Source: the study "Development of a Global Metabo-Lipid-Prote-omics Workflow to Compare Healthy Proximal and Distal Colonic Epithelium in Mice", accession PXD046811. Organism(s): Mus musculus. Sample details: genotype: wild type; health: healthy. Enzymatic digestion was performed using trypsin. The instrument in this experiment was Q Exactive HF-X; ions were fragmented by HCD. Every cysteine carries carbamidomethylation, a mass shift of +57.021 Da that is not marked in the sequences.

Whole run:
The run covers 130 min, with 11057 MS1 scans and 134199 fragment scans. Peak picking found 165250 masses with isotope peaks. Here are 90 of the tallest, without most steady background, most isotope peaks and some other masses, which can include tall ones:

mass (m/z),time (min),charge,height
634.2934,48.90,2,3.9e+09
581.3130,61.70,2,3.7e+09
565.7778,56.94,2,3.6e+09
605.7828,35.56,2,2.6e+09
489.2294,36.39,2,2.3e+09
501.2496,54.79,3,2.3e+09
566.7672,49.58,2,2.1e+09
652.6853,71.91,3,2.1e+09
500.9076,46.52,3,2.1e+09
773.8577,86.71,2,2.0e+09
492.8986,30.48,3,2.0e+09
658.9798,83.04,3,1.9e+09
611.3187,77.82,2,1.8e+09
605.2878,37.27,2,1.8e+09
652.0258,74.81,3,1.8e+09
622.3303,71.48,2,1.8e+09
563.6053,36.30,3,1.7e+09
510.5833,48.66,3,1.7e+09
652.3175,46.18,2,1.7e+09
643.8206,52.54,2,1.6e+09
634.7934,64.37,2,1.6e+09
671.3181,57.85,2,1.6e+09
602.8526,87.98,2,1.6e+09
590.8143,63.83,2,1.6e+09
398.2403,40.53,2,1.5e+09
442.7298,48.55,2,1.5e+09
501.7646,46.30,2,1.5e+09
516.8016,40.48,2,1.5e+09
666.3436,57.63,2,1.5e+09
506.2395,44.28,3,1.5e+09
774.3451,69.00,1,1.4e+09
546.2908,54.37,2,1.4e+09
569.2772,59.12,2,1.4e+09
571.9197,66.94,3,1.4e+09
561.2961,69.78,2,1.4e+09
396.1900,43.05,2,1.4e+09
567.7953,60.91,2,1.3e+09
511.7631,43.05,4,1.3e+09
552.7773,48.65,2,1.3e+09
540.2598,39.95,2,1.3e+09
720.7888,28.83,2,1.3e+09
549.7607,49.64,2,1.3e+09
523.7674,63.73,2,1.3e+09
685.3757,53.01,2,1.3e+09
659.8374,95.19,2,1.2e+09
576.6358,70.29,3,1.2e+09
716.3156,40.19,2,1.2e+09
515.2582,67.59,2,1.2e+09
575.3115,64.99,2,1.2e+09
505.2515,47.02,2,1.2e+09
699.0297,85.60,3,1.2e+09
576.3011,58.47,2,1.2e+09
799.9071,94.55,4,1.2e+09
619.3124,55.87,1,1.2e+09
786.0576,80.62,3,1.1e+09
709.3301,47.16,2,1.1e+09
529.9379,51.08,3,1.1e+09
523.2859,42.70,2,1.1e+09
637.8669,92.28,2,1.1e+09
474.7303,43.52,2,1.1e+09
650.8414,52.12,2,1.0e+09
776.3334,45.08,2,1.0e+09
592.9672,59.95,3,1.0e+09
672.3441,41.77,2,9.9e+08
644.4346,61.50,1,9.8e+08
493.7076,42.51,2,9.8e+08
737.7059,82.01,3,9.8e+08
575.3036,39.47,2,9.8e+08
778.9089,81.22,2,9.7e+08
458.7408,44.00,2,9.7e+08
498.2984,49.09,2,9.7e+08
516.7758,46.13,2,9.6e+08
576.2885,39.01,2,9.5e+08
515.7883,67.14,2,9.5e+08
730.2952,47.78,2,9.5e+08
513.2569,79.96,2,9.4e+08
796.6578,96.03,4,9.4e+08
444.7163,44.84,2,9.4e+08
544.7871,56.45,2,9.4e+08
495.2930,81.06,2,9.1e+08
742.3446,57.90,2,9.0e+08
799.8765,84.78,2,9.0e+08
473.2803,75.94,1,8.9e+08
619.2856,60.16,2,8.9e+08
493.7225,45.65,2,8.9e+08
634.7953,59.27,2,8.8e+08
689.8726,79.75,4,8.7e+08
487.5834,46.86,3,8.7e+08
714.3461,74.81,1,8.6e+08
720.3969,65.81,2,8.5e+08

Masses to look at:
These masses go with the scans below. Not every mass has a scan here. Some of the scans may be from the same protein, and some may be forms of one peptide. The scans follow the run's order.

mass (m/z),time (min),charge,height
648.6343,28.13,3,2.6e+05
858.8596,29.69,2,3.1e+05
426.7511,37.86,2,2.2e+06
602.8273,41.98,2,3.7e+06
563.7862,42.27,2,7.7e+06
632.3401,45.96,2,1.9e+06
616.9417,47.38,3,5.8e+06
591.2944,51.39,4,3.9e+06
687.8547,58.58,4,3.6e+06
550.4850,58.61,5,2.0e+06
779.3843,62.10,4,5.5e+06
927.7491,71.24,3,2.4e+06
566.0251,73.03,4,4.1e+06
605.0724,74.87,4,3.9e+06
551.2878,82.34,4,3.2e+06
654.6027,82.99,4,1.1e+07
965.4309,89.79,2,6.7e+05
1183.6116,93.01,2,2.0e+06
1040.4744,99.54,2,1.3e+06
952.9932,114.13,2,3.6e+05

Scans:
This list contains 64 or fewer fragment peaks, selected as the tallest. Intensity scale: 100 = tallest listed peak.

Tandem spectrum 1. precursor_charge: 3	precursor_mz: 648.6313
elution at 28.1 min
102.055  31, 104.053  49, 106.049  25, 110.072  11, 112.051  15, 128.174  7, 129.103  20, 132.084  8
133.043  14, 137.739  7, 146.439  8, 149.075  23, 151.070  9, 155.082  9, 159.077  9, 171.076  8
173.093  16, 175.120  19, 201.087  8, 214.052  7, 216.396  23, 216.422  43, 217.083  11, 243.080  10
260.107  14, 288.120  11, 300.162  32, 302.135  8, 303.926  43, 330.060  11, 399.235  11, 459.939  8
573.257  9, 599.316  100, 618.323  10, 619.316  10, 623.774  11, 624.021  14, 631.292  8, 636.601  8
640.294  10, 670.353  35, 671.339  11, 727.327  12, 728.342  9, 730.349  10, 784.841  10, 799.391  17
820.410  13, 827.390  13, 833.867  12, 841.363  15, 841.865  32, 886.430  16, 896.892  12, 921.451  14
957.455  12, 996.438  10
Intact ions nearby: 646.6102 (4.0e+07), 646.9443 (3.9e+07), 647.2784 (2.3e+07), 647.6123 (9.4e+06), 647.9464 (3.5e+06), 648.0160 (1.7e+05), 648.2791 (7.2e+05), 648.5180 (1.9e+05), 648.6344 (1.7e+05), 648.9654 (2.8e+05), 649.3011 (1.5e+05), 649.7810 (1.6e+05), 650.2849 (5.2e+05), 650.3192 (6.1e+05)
Match: VKGNPEDSCASEAPGNSPK (fairly high)
From: Cystin-1 (Cys1, Q8R4T1)
Marked peaks:
102.055: imm E
129.103: y1-H2O
133.043: imm C(cam)
288.120: internal ASE
300.162: y6^2
399.235: b4
599.316: y6
670.353: y7
799.391: y8
827.390: b8
841.865: b17-H2O^2
886.430: y9
957.455: y10

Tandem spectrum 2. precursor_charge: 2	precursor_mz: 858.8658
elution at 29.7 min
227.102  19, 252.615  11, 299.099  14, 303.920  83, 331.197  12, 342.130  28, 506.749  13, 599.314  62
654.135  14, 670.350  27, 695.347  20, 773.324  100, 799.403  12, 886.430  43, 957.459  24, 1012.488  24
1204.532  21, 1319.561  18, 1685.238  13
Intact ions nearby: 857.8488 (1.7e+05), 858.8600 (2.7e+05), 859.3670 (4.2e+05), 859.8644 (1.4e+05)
Compared with scan 1, this peptide measures about 227.16 Da lighter. Shared peaks include scan 1's y6, y7, y8, y9 and y10.
Match: GNPEDSCASEAPGNSPK (fairly high)
From: Cystin-1 (Cys1, Q8R4T1)
Marked peaks:
227.102: internal PE
331.197: y3
342.130: internal PED
599.314: y6
670.350: y7
773.324: y15^2
799.403: y8
886.430: y9
957.459: y10
1204.532: y12
1319.561: y13

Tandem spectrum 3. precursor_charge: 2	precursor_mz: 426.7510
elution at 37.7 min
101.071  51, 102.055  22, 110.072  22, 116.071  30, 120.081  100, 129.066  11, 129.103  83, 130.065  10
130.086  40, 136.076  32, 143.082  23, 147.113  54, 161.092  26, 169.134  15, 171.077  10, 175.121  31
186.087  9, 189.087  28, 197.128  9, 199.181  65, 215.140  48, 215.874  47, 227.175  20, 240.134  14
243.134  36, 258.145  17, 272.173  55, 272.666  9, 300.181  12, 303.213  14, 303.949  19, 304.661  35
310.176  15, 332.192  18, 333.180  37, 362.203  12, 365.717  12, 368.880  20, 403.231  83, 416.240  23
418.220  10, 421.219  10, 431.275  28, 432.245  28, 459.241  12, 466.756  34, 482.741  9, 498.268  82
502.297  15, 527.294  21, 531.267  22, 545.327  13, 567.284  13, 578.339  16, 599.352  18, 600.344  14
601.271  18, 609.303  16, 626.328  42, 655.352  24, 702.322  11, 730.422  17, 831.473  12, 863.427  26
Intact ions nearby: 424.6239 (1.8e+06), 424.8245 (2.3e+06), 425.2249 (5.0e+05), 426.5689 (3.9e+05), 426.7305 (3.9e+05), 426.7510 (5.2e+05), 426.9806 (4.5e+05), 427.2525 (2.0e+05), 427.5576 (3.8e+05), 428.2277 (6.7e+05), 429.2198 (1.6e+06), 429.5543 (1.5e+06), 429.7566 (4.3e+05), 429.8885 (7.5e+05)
Match: LIQPEPR (fairly high)
From: a variant or close relative of Tensin-1 (Tns1, E9Q0S6)
Marked peaks:
101.071: imm Q
102.055: imm E
175.121: y1
199.181: a2
227.175: b2
272.173: y2
304.661: y5-H2O^2
498.268: y4
609.303: y5-NH3
626.328: y5

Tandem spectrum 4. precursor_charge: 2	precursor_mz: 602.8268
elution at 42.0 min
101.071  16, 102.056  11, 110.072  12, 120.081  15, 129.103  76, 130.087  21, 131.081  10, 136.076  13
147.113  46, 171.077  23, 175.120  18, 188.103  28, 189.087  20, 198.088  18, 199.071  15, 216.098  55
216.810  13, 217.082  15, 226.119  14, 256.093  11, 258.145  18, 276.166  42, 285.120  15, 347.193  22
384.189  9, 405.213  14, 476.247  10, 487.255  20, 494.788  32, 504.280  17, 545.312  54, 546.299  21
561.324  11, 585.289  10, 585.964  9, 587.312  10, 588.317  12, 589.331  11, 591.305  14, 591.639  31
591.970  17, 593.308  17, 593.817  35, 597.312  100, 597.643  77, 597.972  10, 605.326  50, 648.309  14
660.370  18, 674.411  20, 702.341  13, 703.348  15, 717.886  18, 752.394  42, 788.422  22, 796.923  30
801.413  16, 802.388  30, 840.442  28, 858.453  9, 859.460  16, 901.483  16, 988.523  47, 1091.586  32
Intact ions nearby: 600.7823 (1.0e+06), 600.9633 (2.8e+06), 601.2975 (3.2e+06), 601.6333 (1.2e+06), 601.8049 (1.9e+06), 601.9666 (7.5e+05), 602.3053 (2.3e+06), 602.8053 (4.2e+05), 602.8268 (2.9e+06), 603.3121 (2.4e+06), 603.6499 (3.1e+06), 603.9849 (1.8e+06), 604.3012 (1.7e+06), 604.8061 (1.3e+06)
Match: DTGEKLTIAEK (high)
From: Bifunctional glutamate/proline--tRNA ligase (Eprs1, Q8CGC7)
Marked peaks:
102.056: imm E
129.103: y1-H2O
130.087: y1-NH3
147.113: y1
189.087: a2
199.071: b2-H2O
217.082: b2
256.093: b3-H2O
258.145: y2-H2O
347.193: y3
494.788: y9^2
545.312: y10^2
561.324: y5
593.817: parent-H2O^2
674.411: y6
840.442: b8-H2O
858.453: b8
Likely co-fragmented peptide: TNEAQAIETAR/2 at m/z 602.30, with y1 175.120, b2 216.098, y4 476.247, y5 589.331, y6 660.370, y7 788.422, y8 859.460

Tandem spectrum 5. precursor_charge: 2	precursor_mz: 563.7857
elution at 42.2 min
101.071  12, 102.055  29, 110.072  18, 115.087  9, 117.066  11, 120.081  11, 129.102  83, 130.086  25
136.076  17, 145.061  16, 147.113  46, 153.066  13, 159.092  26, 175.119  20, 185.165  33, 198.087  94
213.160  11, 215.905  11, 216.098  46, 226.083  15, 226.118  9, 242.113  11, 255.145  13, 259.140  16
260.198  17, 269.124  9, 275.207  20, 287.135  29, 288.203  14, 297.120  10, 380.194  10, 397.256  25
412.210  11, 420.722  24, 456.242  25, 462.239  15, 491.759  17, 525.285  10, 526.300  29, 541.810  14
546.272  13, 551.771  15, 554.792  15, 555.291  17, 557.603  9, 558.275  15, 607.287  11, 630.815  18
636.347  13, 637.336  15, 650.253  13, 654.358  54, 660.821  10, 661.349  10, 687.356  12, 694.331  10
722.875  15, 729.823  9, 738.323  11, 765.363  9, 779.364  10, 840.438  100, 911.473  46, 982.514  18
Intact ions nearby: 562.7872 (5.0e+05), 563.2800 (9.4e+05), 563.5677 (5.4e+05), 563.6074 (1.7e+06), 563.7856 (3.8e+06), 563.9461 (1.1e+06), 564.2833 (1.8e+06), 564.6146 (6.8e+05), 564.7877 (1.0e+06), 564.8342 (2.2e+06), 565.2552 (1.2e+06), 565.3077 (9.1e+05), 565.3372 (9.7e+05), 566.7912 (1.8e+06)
Match: GSAAWQEHLK (high)
From: Bifunctional glutamate/proline--tRNA ligase (Eprs1, Q8CGC7)
Marked peaks:
101.071: imm Q
102.055: imm E
110.072: imm H
117.066: a2
129.102: y1-H2O
130.086: y1-NH3
145.061: b2
147.113: y1
159.092: imm W
198.087: b3-H2O
216.098: b3
259.140: a4
260.198: y2
269.124: b4-H2O
287.135: b4
380.194: internal EHL
397.256: y3
412.210: y6-NH3^2
420.722: y6^2
456.242: y7^2
491.759: y8^2
526.300: y4
636.347: y5-H2O
637.336: y5-NH3
654.358: y5
840.438: y6
911.473: y7
982.514: y8

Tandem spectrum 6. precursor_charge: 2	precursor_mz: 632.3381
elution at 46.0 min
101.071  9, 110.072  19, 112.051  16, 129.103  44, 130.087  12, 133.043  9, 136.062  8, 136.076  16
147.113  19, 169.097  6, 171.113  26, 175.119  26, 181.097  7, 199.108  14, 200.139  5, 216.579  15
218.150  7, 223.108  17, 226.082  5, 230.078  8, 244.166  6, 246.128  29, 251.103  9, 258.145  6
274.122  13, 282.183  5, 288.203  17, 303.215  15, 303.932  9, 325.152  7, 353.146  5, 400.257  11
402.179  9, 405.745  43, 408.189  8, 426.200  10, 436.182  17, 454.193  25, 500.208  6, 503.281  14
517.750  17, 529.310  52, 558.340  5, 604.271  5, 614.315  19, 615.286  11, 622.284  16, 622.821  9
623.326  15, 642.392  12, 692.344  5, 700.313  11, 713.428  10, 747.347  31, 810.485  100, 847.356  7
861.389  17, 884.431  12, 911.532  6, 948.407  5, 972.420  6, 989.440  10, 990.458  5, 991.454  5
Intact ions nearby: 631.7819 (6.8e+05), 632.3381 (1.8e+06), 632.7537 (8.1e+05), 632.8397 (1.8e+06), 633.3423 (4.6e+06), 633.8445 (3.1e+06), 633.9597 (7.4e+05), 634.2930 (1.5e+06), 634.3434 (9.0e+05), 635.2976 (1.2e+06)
Match: [Gln->pyro-Glu]-QGSPTPALPEKR (high)
From: Tensin-1 (Tns1, E9Q0S6)
Marked peaks:
101.071: imm Q
175.119: y1
282.183: internal PAL
303.215: y2
325.152: a4
353.146: b4
405.745: y7^2
426.200: a5
436.182: b5-H2O
454.193: b5
529.310: y4
604.271: b7-H2O
622.284: b7
642.392: y5
713.428: y6
810.485: y7
911.532: y8

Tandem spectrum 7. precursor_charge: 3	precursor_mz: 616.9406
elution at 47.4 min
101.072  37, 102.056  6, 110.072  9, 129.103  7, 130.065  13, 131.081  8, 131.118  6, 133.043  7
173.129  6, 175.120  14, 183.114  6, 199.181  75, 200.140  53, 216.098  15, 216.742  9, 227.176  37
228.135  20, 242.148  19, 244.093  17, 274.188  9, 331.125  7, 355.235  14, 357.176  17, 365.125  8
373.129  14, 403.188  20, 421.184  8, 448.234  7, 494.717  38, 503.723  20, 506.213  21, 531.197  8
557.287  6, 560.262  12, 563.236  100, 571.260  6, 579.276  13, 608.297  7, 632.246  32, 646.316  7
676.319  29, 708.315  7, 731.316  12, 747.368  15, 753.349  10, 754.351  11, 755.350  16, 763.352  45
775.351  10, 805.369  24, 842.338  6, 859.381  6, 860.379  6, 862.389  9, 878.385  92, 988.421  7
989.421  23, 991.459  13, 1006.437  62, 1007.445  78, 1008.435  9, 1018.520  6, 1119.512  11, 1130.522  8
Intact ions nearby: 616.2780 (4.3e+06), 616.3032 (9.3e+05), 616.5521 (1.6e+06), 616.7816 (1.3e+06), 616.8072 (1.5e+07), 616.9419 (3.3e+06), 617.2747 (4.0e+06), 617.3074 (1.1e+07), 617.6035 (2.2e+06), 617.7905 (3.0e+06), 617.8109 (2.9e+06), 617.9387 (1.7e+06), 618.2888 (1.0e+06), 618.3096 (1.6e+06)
Match: EGPHPAWSQQVTSAHCG (high)
From: Tensin-1 (Tns1, E9Q0S6)
Marked peaks:
101.072: imm Q
102.056: a1
110.072: imm H
133.043: imm C(cam)
373.129: y3
421.184: b4
531.197: y5
571.260: b6-H2O
632.246: y6
731.316: y7
775.351: b7
842.338: y8-NH3
859.381: y8
860.379: y16^2
862.389: b8
878.385: b16-H2O^2

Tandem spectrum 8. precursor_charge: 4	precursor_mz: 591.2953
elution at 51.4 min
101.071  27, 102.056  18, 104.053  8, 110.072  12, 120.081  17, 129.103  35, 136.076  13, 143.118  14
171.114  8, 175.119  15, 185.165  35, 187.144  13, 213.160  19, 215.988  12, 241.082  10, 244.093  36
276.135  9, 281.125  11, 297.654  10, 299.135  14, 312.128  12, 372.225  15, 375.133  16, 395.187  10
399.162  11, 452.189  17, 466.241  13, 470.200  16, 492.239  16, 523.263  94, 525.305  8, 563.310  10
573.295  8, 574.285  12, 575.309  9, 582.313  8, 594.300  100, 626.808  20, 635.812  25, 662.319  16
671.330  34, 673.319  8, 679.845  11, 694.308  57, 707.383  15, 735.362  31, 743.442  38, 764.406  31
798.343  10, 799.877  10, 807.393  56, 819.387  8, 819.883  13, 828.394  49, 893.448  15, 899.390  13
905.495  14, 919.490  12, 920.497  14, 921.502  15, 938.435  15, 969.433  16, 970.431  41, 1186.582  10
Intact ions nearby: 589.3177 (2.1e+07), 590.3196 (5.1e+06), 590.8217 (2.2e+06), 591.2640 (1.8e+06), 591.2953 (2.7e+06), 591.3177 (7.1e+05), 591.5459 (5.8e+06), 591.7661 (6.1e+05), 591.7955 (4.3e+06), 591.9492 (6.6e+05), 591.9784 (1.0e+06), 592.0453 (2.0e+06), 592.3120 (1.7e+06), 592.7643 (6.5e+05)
Match: SSHSAPIRPSYSAQEGLAGYQR (high)
From: Tensin-1 (Tns1, E9Q0S6)
Marked peaks:
101.071: imm Q
102.056: imm E
110.072: imm H
136.076: imm Y
143.118: internal GL-CO
171.114: internal GL
175.119: y1
297.654: y5^2
312.128: b3
399.162: b4
452.189: b5-H2O
466.241: y3
470.200: b5
523.263: y4
594.300: y5
626.808: b12-H2O^2
635.812: b12^2
671.330: b13^2
707.383: y6
735.362: b14^2
764.406: y7
799.877: b15^2
819.387: b16-H2O^2
819.883: b16-NH3^2
828.394: b16^2
893.448: y8

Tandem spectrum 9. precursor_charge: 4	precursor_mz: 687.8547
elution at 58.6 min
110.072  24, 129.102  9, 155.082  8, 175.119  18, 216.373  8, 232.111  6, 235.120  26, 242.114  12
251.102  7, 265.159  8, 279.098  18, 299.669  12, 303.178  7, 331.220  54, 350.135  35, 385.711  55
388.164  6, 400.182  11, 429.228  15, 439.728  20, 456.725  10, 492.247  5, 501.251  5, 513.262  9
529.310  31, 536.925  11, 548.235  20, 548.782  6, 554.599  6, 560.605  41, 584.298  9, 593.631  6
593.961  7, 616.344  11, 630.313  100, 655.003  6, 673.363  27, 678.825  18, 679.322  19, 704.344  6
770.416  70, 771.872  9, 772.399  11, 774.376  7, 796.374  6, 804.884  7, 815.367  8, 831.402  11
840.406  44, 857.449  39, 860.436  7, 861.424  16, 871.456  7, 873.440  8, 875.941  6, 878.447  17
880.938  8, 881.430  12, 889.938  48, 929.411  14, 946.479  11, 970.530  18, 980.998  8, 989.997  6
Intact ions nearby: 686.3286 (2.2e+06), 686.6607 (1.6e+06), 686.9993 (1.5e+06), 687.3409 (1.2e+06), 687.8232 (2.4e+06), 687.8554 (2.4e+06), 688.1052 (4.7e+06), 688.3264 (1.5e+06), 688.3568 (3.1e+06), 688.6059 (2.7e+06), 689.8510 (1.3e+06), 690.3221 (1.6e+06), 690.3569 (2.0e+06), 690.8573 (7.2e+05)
Match: HPGAHQGNLASSLHSNAVISPGSPSLGR (high)
From: Tensin-1 (Tns1, E9Q0S6)
Marked peaks:
110.072: imm H
155.082: internal PG
175.119: y1
235.120: b2
242.114: internal SPG
265.159: y5^2
299.669: y6-H2O^2
385.711: y8^2
400.182: b8^2
429.228: y9^2
456.725: b9^2
492.247: b10^2
529.310: y5
536.925: b16^3
560.605: b17^3
593.631: b18^3
593.961: b18^3 iso1
616.344: y6
673.363: y7
704.344: b14^2
770.416: y8
796.374: b16-NH3^2
804.884: b16^2
831.402: b17-H2O^2
840.406: b17^2
857.449: y9
880.938: b18-H2O^2
881.430: b18-NH3^2
889.938: b18^2
946.479: b19^2
970.530: y10
980.998: b20-H2O^2
989.997: b20^2

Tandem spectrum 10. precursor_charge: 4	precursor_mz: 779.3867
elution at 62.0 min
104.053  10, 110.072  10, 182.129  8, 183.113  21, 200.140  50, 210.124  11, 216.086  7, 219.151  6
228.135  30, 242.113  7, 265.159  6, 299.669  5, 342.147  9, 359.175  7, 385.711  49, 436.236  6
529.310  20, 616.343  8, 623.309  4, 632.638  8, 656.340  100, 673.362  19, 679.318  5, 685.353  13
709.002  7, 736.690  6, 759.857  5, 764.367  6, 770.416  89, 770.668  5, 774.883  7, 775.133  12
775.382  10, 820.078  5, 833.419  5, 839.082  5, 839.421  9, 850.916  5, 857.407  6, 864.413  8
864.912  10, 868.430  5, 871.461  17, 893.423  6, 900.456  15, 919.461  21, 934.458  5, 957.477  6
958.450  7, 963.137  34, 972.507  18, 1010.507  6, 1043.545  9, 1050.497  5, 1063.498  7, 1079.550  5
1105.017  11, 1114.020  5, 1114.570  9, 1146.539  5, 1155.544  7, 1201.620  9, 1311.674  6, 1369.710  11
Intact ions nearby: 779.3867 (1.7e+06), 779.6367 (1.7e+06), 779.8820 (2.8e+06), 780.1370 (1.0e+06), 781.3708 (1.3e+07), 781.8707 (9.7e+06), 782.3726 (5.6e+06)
Match: QVMGPSGPGFHGNVVSGHPASAATTPGSPSLGR (high)
From: Tensin-1 (Tns1, E9Q0S6)
Marked peaks:
104.053: imm M
110.072: imm H
200.140: a2
210.124: b2-H2O
228.135: b2
242.113: internal GPS
265.159: y5^2
299.669: y6-H2O^2
342.147: b3-NH3
359.175: b3
385.711: y8^2
436.236: y9^2
529.310: y5
616.343: y6
656.340: y7-NH3
673.362: y7
685.353: y15^2
770.416: y8
774.883: parent-H2O^4
775.133: parent-NH3^4
775.382: parent-NH3^4 iso1
820.078: y26^3
839.082: y27^3
839.421: y27^3 iso1
864.413: b18-H2O^2
864.912: b18-H2O^2 iso1
871.461: y9
900.456: y29^3
919.461: y30^3
958.450: b10
963.137: y31^3
972.507: y10
1010.507: y22^2
1043.545: y11
1063.498: b23-NH3^2
1114.020: b24-NH3^2
1201.620: y13
1369.710: y15

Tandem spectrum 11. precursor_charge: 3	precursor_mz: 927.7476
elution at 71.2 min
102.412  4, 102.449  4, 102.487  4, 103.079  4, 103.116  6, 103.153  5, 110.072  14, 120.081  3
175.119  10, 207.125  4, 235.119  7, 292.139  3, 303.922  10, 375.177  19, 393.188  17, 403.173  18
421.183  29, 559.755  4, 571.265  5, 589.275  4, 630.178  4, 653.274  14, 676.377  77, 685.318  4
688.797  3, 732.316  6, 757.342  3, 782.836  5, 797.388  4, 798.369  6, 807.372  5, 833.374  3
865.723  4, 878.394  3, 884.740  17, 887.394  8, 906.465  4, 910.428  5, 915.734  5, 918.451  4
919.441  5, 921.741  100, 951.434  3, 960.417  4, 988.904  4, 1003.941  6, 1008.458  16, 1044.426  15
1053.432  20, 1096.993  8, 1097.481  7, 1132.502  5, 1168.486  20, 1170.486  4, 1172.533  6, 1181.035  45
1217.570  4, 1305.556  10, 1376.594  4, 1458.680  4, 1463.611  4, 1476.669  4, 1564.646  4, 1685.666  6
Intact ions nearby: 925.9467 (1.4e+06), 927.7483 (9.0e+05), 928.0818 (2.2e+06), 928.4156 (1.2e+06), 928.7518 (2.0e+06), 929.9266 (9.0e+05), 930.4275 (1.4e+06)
Against scan 7, this peptide measures about 932.42 Da heavier. The peaks in common include scan 7's b4. Moved by the same mass: scan 7's y3 to 1305.556 (y11 here), y5 to 1463.611 (y13 here), y6 to 1564.646 (y14 here).
Match: EGPHPAWSQQVTSAHCGCDPSGLFR (high)
From: Tensin-1 (Tns1, E9Q0S6)
Marked peaks:
110.072: imm H
120.081: imm F
175.119: y1
207.125: internal PH-CO
235.119: internal PH
292.139: internal GPH
393.188: a4
403.173: b4-H2O
421.183: b4
559.755: b10^2
571.265: b6-H2O
589.275: b6
653.274: y11^2
676.377: y6
688.797: y12^2
732.316: y13^2
757.342: b7-H2O
782.836: y14^2
798.369: b15-H2O^2
807.372: b15^2
833.374: y22^3
865.723: y23^3
878.394: b16-H2O^2
884.740: y24^3
887.394: b16^2
921.741: parent-H2O^3
951.434: y8
960.417: y17^2
1003.941: y18^2
1008.458: y9
1044.426: b19-H2O^2
1053.432: b19^2
1096.993: y19^2
1132.502: y20^2
1168.486: y10
1172.533: y21-NH3^2
1181.035: y21^2
1217.570: b11
1305.556: y11
1376.594: y12
1458.680: b14-H2O
1463.611: y13
1476.669: b14
1564.646: y14

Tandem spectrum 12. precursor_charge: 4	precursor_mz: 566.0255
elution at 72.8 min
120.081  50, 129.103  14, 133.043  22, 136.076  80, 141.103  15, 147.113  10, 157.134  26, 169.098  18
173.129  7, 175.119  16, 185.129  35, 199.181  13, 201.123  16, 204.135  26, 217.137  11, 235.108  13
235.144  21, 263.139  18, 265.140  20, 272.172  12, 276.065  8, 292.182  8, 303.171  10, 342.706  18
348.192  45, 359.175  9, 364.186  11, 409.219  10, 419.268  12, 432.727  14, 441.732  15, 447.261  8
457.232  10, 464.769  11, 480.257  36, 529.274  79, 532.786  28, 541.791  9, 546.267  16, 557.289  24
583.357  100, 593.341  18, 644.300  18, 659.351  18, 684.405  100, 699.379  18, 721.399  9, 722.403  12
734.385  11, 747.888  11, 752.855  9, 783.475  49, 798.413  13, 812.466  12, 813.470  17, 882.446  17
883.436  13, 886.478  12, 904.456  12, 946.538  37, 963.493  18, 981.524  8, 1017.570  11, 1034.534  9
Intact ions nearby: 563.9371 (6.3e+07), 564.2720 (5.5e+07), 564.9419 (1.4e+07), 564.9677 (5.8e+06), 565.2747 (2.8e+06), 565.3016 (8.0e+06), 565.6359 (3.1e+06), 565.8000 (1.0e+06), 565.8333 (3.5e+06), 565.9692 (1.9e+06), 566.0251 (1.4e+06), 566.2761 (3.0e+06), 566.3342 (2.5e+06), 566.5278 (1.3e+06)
Match: RHYPLNTVTFCDLDPQER (fairly high)
From: Tensin-1 (Tns1, E9Q0S6)
Marked peaks:
120.081: imm F
133.043: imm C(cam)
136.076: imm Y
175.119: y1
265.140: y4^2
432.727: b7-H2O^2
441.732: b7^2
457.232: b3
529.274: y4
532.786: b9-H2O^2
541.791: b9^2
644.300: y5
752.855: b12^2
981.524: b8
Likely co-fragmented peptide: LAYVTPTIPR/2 at m/z 565.83, with b2 185.129, y2 272.172, b3 348.192, b4 447.261, y5 583.357, y6 684.405, y7 783.475, y8 946.538, y9 1017.570

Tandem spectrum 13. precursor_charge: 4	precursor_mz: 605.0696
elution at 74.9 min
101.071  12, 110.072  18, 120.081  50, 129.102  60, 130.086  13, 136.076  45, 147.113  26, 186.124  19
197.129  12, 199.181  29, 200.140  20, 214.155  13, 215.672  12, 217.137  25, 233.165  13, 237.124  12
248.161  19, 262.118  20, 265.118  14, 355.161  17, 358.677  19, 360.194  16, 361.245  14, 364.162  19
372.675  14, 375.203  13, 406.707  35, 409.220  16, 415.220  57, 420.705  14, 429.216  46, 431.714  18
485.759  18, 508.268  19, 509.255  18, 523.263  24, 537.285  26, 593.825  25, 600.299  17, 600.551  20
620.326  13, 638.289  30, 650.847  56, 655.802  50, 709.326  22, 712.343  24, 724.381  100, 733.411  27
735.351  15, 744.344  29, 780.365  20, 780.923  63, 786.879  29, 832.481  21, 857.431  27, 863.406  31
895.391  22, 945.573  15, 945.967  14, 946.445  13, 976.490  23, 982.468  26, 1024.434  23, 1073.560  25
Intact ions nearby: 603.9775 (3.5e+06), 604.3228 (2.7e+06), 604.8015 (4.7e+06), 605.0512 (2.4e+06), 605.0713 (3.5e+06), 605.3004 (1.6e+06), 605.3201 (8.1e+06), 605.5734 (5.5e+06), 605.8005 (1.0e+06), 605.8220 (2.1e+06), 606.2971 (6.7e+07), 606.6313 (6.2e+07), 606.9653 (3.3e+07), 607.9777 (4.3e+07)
Match: SKHGGNYLLFNLSEQRPDITK (fairly high)
From: Tensin-1 (Tns1, E9Q0S6)
Marked peaks:
101.071: imm Q
110.072: imm H
120.081: imm F
129.102: y1-H2O
130.086: y1-NH3
136.076: imm Y
147.113: y1
248.161: y2
262.118: internal FN
361.245: y3
364.162: b7-NH3^2
372.675: b7^2
375.203: internal LFN
420.705: b8-NH3^2
429.216: b8^2
485.759: b9^2
537.285: y9^2
593.825: y10^2
650.847: y11^2
724.381: y12^2
744.344: b7
780.923: y13^2
857.431: b8
1073.560: y9

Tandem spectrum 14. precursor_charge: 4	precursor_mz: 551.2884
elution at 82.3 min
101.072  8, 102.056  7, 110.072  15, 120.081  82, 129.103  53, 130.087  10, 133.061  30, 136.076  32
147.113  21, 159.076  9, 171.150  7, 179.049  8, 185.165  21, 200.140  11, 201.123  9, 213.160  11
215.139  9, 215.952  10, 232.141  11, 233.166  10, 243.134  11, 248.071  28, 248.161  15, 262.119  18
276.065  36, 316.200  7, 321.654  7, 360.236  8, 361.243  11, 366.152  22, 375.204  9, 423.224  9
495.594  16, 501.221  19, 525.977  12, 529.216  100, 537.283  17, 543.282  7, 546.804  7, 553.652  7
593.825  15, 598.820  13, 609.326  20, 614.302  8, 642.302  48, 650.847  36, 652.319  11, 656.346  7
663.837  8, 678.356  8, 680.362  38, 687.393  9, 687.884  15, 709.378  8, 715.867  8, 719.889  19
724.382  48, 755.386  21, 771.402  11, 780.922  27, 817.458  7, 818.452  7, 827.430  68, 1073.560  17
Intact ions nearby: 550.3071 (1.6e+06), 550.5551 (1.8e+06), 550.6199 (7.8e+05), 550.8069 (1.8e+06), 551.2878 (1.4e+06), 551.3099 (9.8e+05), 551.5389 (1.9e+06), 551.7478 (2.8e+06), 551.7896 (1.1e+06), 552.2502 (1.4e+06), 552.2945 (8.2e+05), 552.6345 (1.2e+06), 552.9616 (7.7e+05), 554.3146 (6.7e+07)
Against scan 13, this peptide measures about 215.12 Da lighter. Recurring here: that scan's y2, y3, y9, y9^2, y10^2, y11^2, y12^2 and y13^2. Shifted by that mass, divided by the ion's charge: that scan's b7 to 529.216 (b5 here), b8 to 642.302 (b6 here), b8^2 to 321.654 (b6^2 here).
Match: HGGNYLLFNLSEQRPDITK (high)
From: Tensin-1 (Tns1, E9Q0S6)
Marked peaks:
101.072: imm Q
102.056: imm E
110.072: imm H
120.081: imm F
129.103: y1-H2O
130.087: y1-NH3
136.076: imm Y
147.113: y1
201.123: internal LS
215.139: internal IT
248.161: y2
262.119: internal FN
321.654: b6^2
361.243: y3
366.152: b4
375.204: internal LFN
501.221: a5
529.216: b5
537.283: y9^2
593.825: y10^2
614.302: a6
642.302: b6
650.847: y11^2
715.867: y12-NH3^2
724.382: y12^2
755.386: b7
780.922: y13^2
1073.560: y9

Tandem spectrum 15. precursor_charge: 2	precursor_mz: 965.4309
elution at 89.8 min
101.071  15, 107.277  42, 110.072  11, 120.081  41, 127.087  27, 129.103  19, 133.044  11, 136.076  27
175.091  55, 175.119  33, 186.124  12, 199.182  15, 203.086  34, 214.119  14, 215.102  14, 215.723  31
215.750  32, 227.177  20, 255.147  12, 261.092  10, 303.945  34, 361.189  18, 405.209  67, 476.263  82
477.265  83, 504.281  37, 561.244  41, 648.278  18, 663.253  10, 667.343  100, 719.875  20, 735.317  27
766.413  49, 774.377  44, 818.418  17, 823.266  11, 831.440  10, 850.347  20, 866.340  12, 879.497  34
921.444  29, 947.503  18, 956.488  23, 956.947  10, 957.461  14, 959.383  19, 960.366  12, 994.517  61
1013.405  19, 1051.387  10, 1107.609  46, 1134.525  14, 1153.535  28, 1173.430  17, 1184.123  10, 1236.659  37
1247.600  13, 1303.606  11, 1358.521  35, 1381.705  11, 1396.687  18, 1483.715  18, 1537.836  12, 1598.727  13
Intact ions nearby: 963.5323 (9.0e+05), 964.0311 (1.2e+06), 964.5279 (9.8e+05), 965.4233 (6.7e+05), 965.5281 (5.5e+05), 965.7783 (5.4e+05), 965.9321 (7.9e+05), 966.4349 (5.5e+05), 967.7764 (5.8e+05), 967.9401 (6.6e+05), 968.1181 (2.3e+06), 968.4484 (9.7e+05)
Match: AMEDSCELDLVYVTER (high)
From: Tensin-1 (Tns1, E9Q0S6)
Marked peaks:
133.044: imm C(cam)
136.076: imm Y
175.091: a2
175.119: y1
203.086: b2
405.209: y3
504.281: y4
667.343: y5
766.413: y6
823.266: b7
879.497: y7
994.517: y8
1051.387: b9
1107.609: y9
1236.659: y10
1396.687: y11
1483.715: y12
1598.727: y13

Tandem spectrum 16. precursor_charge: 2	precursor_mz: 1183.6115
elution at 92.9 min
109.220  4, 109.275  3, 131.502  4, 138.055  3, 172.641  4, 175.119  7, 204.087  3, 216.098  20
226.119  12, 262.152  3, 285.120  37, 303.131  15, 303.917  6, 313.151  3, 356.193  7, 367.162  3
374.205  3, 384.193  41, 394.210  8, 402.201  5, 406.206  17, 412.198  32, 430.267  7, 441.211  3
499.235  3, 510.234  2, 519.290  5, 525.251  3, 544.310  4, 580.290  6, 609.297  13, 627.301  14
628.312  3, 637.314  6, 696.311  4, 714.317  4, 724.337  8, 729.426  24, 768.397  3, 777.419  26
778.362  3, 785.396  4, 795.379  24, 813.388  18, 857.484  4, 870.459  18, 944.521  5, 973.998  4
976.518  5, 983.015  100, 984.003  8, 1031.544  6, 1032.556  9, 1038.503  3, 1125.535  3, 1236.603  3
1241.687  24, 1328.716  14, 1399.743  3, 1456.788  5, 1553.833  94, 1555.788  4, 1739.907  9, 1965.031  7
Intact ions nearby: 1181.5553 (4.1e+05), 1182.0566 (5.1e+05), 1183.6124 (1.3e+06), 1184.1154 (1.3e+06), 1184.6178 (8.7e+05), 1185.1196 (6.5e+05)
Match: SQSVPGAWPGASPLSSQPLLGSSR (high)
From: Tensin-1 (Tns1, E9Q0S6)
Marked peaks:
175.119: y1
216.098: b2
226.119: internal QP
262.152: y2
285.120: b3-H2O
303.131: b3
313.151: internal SQP
374.205: a4
384.193: b4-H2O
402.201: b4
406.206: y4
412.198: internal PGAW
519.290: y5
609.297: b7-H2O
729.426: y7
777.419: y16^2
785.396: a8
795.379: b8-H2O
813.388: b8
857.484: y8
870.459: y17^2
944.521: y9
983.015: y20^2
1031.544: y10
1032.556: y21^2
1038.503: b11
1125.535: b12
1241.687: y12
1328.716: y13
1399.743: y14
1456.788: y15
1553.833: y16
1739.907: y17
1965.031: y20

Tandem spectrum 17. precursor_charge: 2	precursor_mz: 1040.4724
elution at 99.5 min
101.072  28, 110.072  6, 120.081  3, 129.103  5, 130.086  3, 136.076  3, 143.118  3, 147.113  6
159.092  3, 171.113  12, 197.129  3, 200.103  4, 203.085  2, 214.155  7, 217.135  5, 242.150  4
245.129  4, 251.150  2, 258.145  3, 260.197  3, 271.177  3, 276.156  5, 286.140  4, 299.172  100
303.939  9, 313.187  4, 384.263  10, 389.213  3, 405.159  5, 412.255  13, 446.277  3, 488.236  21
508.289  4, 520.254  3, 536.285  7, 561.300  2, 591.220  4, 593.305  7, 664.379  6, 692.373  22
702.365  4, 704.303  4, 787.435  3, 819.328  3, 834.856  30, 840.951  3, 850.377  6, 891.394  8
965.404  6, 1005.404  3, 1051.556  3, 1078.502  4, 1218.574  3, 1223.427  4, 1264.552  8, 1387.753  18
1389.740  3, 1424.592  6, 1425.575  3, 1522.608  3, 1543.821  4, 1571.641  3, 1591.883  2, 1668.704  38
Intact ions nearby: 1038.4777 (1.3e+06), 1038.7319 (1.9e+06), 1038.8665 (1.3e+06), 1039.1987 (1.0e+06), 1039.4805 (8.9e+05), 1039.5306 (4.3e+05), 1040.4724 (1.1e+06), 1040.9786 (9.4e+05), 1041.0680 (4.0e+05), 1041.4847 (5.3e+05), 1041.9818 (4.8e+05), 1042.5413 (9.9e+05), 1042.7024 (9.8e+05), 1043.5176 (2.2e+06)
Match: VAQIPFCGEIDCEDWIK (fairly high)
From: Bifunctional glutamate/proline--tRNA ligase (Eprs1, Q8CGC7)
Marked peaks:
101.072: imm Q
120.081: imm F
129.103: y1-H2O
130.086: y1-NH3
143.118: a2
147.113: y1
159.092: imm W
171.113: b2
200.103: internal AQ
214.155: internal QI-CO
217.135: internal PF-CO
242.150: internal QI
245.129: internal PF
260.197: y2
271.177: a3
299.172: b3
313.187: internal AQI
384.263: a4
405.159: internal PFC
412.255: b4
446.277: y3
561.300: y4
591.220: internal PFCGE
704.303: internal PFCGEI
834.856: y13^2
850.377: y6
891.394: y14^2
965.404: y7
1264.552: y10
1424.592: y11
1571.641: y12
1668.704: y13

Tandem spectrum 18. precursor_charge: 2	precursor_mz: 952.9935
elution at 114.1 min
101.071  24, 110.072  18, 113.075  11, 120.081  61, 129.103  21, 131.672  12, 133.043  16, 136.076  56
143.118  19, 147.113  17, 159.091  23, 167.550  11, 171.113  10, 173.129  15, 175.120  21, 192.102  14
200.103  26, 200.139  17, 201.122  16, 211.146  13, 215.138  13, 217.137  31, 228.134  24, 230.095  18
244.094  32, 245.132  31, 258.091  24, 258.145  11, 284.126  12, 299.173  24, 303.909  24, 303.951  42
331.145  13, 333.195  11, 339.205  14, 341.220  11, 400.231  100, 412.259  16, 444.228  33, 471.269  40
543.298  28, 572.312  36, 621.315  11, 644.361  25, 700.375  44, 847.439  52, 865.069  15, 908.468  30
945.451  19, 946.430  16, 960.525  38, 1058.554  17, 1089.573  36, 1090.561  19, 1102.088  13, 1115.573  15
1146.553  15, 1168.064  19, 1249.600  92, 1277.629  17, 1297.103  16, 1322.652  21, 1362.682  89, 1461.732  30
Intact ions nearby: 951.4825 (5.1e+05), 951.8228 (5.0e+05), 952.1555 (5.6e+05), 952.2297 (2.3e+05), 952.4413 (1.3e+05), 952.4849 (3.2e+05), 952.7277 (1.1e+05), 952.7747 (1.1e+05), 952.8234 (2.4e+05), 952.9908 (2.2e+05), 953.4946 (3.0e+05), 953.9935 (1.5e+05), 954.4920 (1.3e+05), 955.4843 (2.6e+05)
Match: LMAQVLCELFQTAPQR (high)
From: Dual E2 ubiquitin-conjugating enzyme/E3 ubiquitin-protein ligase BIRC6 (Birc6, O88738)
Marked peaks:
101.071: imm Q
120.081: imm F
133.043: imm C(cam)
175.120: y1
200.103: internal AQ
200.139: internal QV-CO
217.137: a2
228.134: internal QV
245.132: b2
299.173: internal AQV
331.145: internal MAQ
341.220: internal QVL
400.231: y3
412.259: internal AQVL
444.228: b4
471.269: y4
543.298: b5
572.312: y5
700.375: y6
847.439: y7
945.451: b8
960.525: y8
1058.554: b9
1089.573: y9
1249.600: y10
1362.682: y11
1461.732: y12

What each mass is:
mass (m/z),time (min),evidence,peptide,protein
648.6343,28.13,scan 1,VKGNPEDSCASEAPGNSPK,Cys1
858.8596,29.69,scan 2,GNPEDSCASEAPGNSPK,Cys1
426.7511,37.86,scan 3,LIQPEPR,a variant or close relative of Tns1
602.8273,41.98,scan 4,DTGEKLTIAEK,Eprs1
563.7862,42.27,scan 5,GSAAWQEHLK,Eprs1
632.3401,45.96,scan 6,[Gln->pyro-Glu]-QGSPTPALPEKR,Tns1
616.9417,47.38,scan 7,EGPHPAWSQQVTSAHCG,Tns1
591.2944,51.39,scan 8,SSHSAPIRPSYSAQEGLAGYQR,Tns1
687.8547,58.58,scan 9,HPGAHQGNLASSLHSNAVISPGSPSLGR,Tns1
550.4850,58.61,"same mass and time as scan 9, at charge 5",HPGAHQGNLASSLHSNAVISPGSPSLGR,Tns1
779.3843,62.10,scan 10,QVMGPSGPGFHGNVVSGHPASAATTPGSPSLGR,Tns1
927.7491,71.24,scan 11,EGPHPAWSQQVTSAHCGCDPSGLFR,Tns1
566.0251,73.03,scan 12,RHYPLNTVTFCDLDPQER,Tns1
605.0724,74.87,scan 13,SKHGGNYLLFNLSEQRPDITK,Tns1
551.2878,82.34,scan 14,HGGNYLLFNLSEQRPDITK,Tns1
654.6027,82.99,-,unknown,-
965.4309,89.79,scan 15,AMEDSCELDLVYVTER,Tns1
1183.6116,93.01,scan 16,SQSVPGAWPGASPLSSQPLLGSSR,Tns1
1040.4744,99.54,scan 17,VAQIPFCGEIDCEDWIK,Eprs1
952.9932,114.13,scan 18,LMAQVLCELFQTAPQR,Birc6

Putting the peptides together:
- Scans 1 and 2: 2 peptides of Cystin-1 (Cys1, Q8R4T1). These scans cover residues 100-118 of its 145 residues.
- Scans 3, 6, 7, 8, 9, 10, 11, 12, 13, 14, 15 and 16: 12 peptides of Tensin-1 (Tns1, E9Q0S6) or of its close relatives.
- Scans 4, 5 and 17: 3 peptides of Bifunctional glutamate/proline--tRNA ligase (Eprs1, Q8CGC7). These scans cover residues 130-139, 1385-1395 and 1442-1458 of its 1512 residues.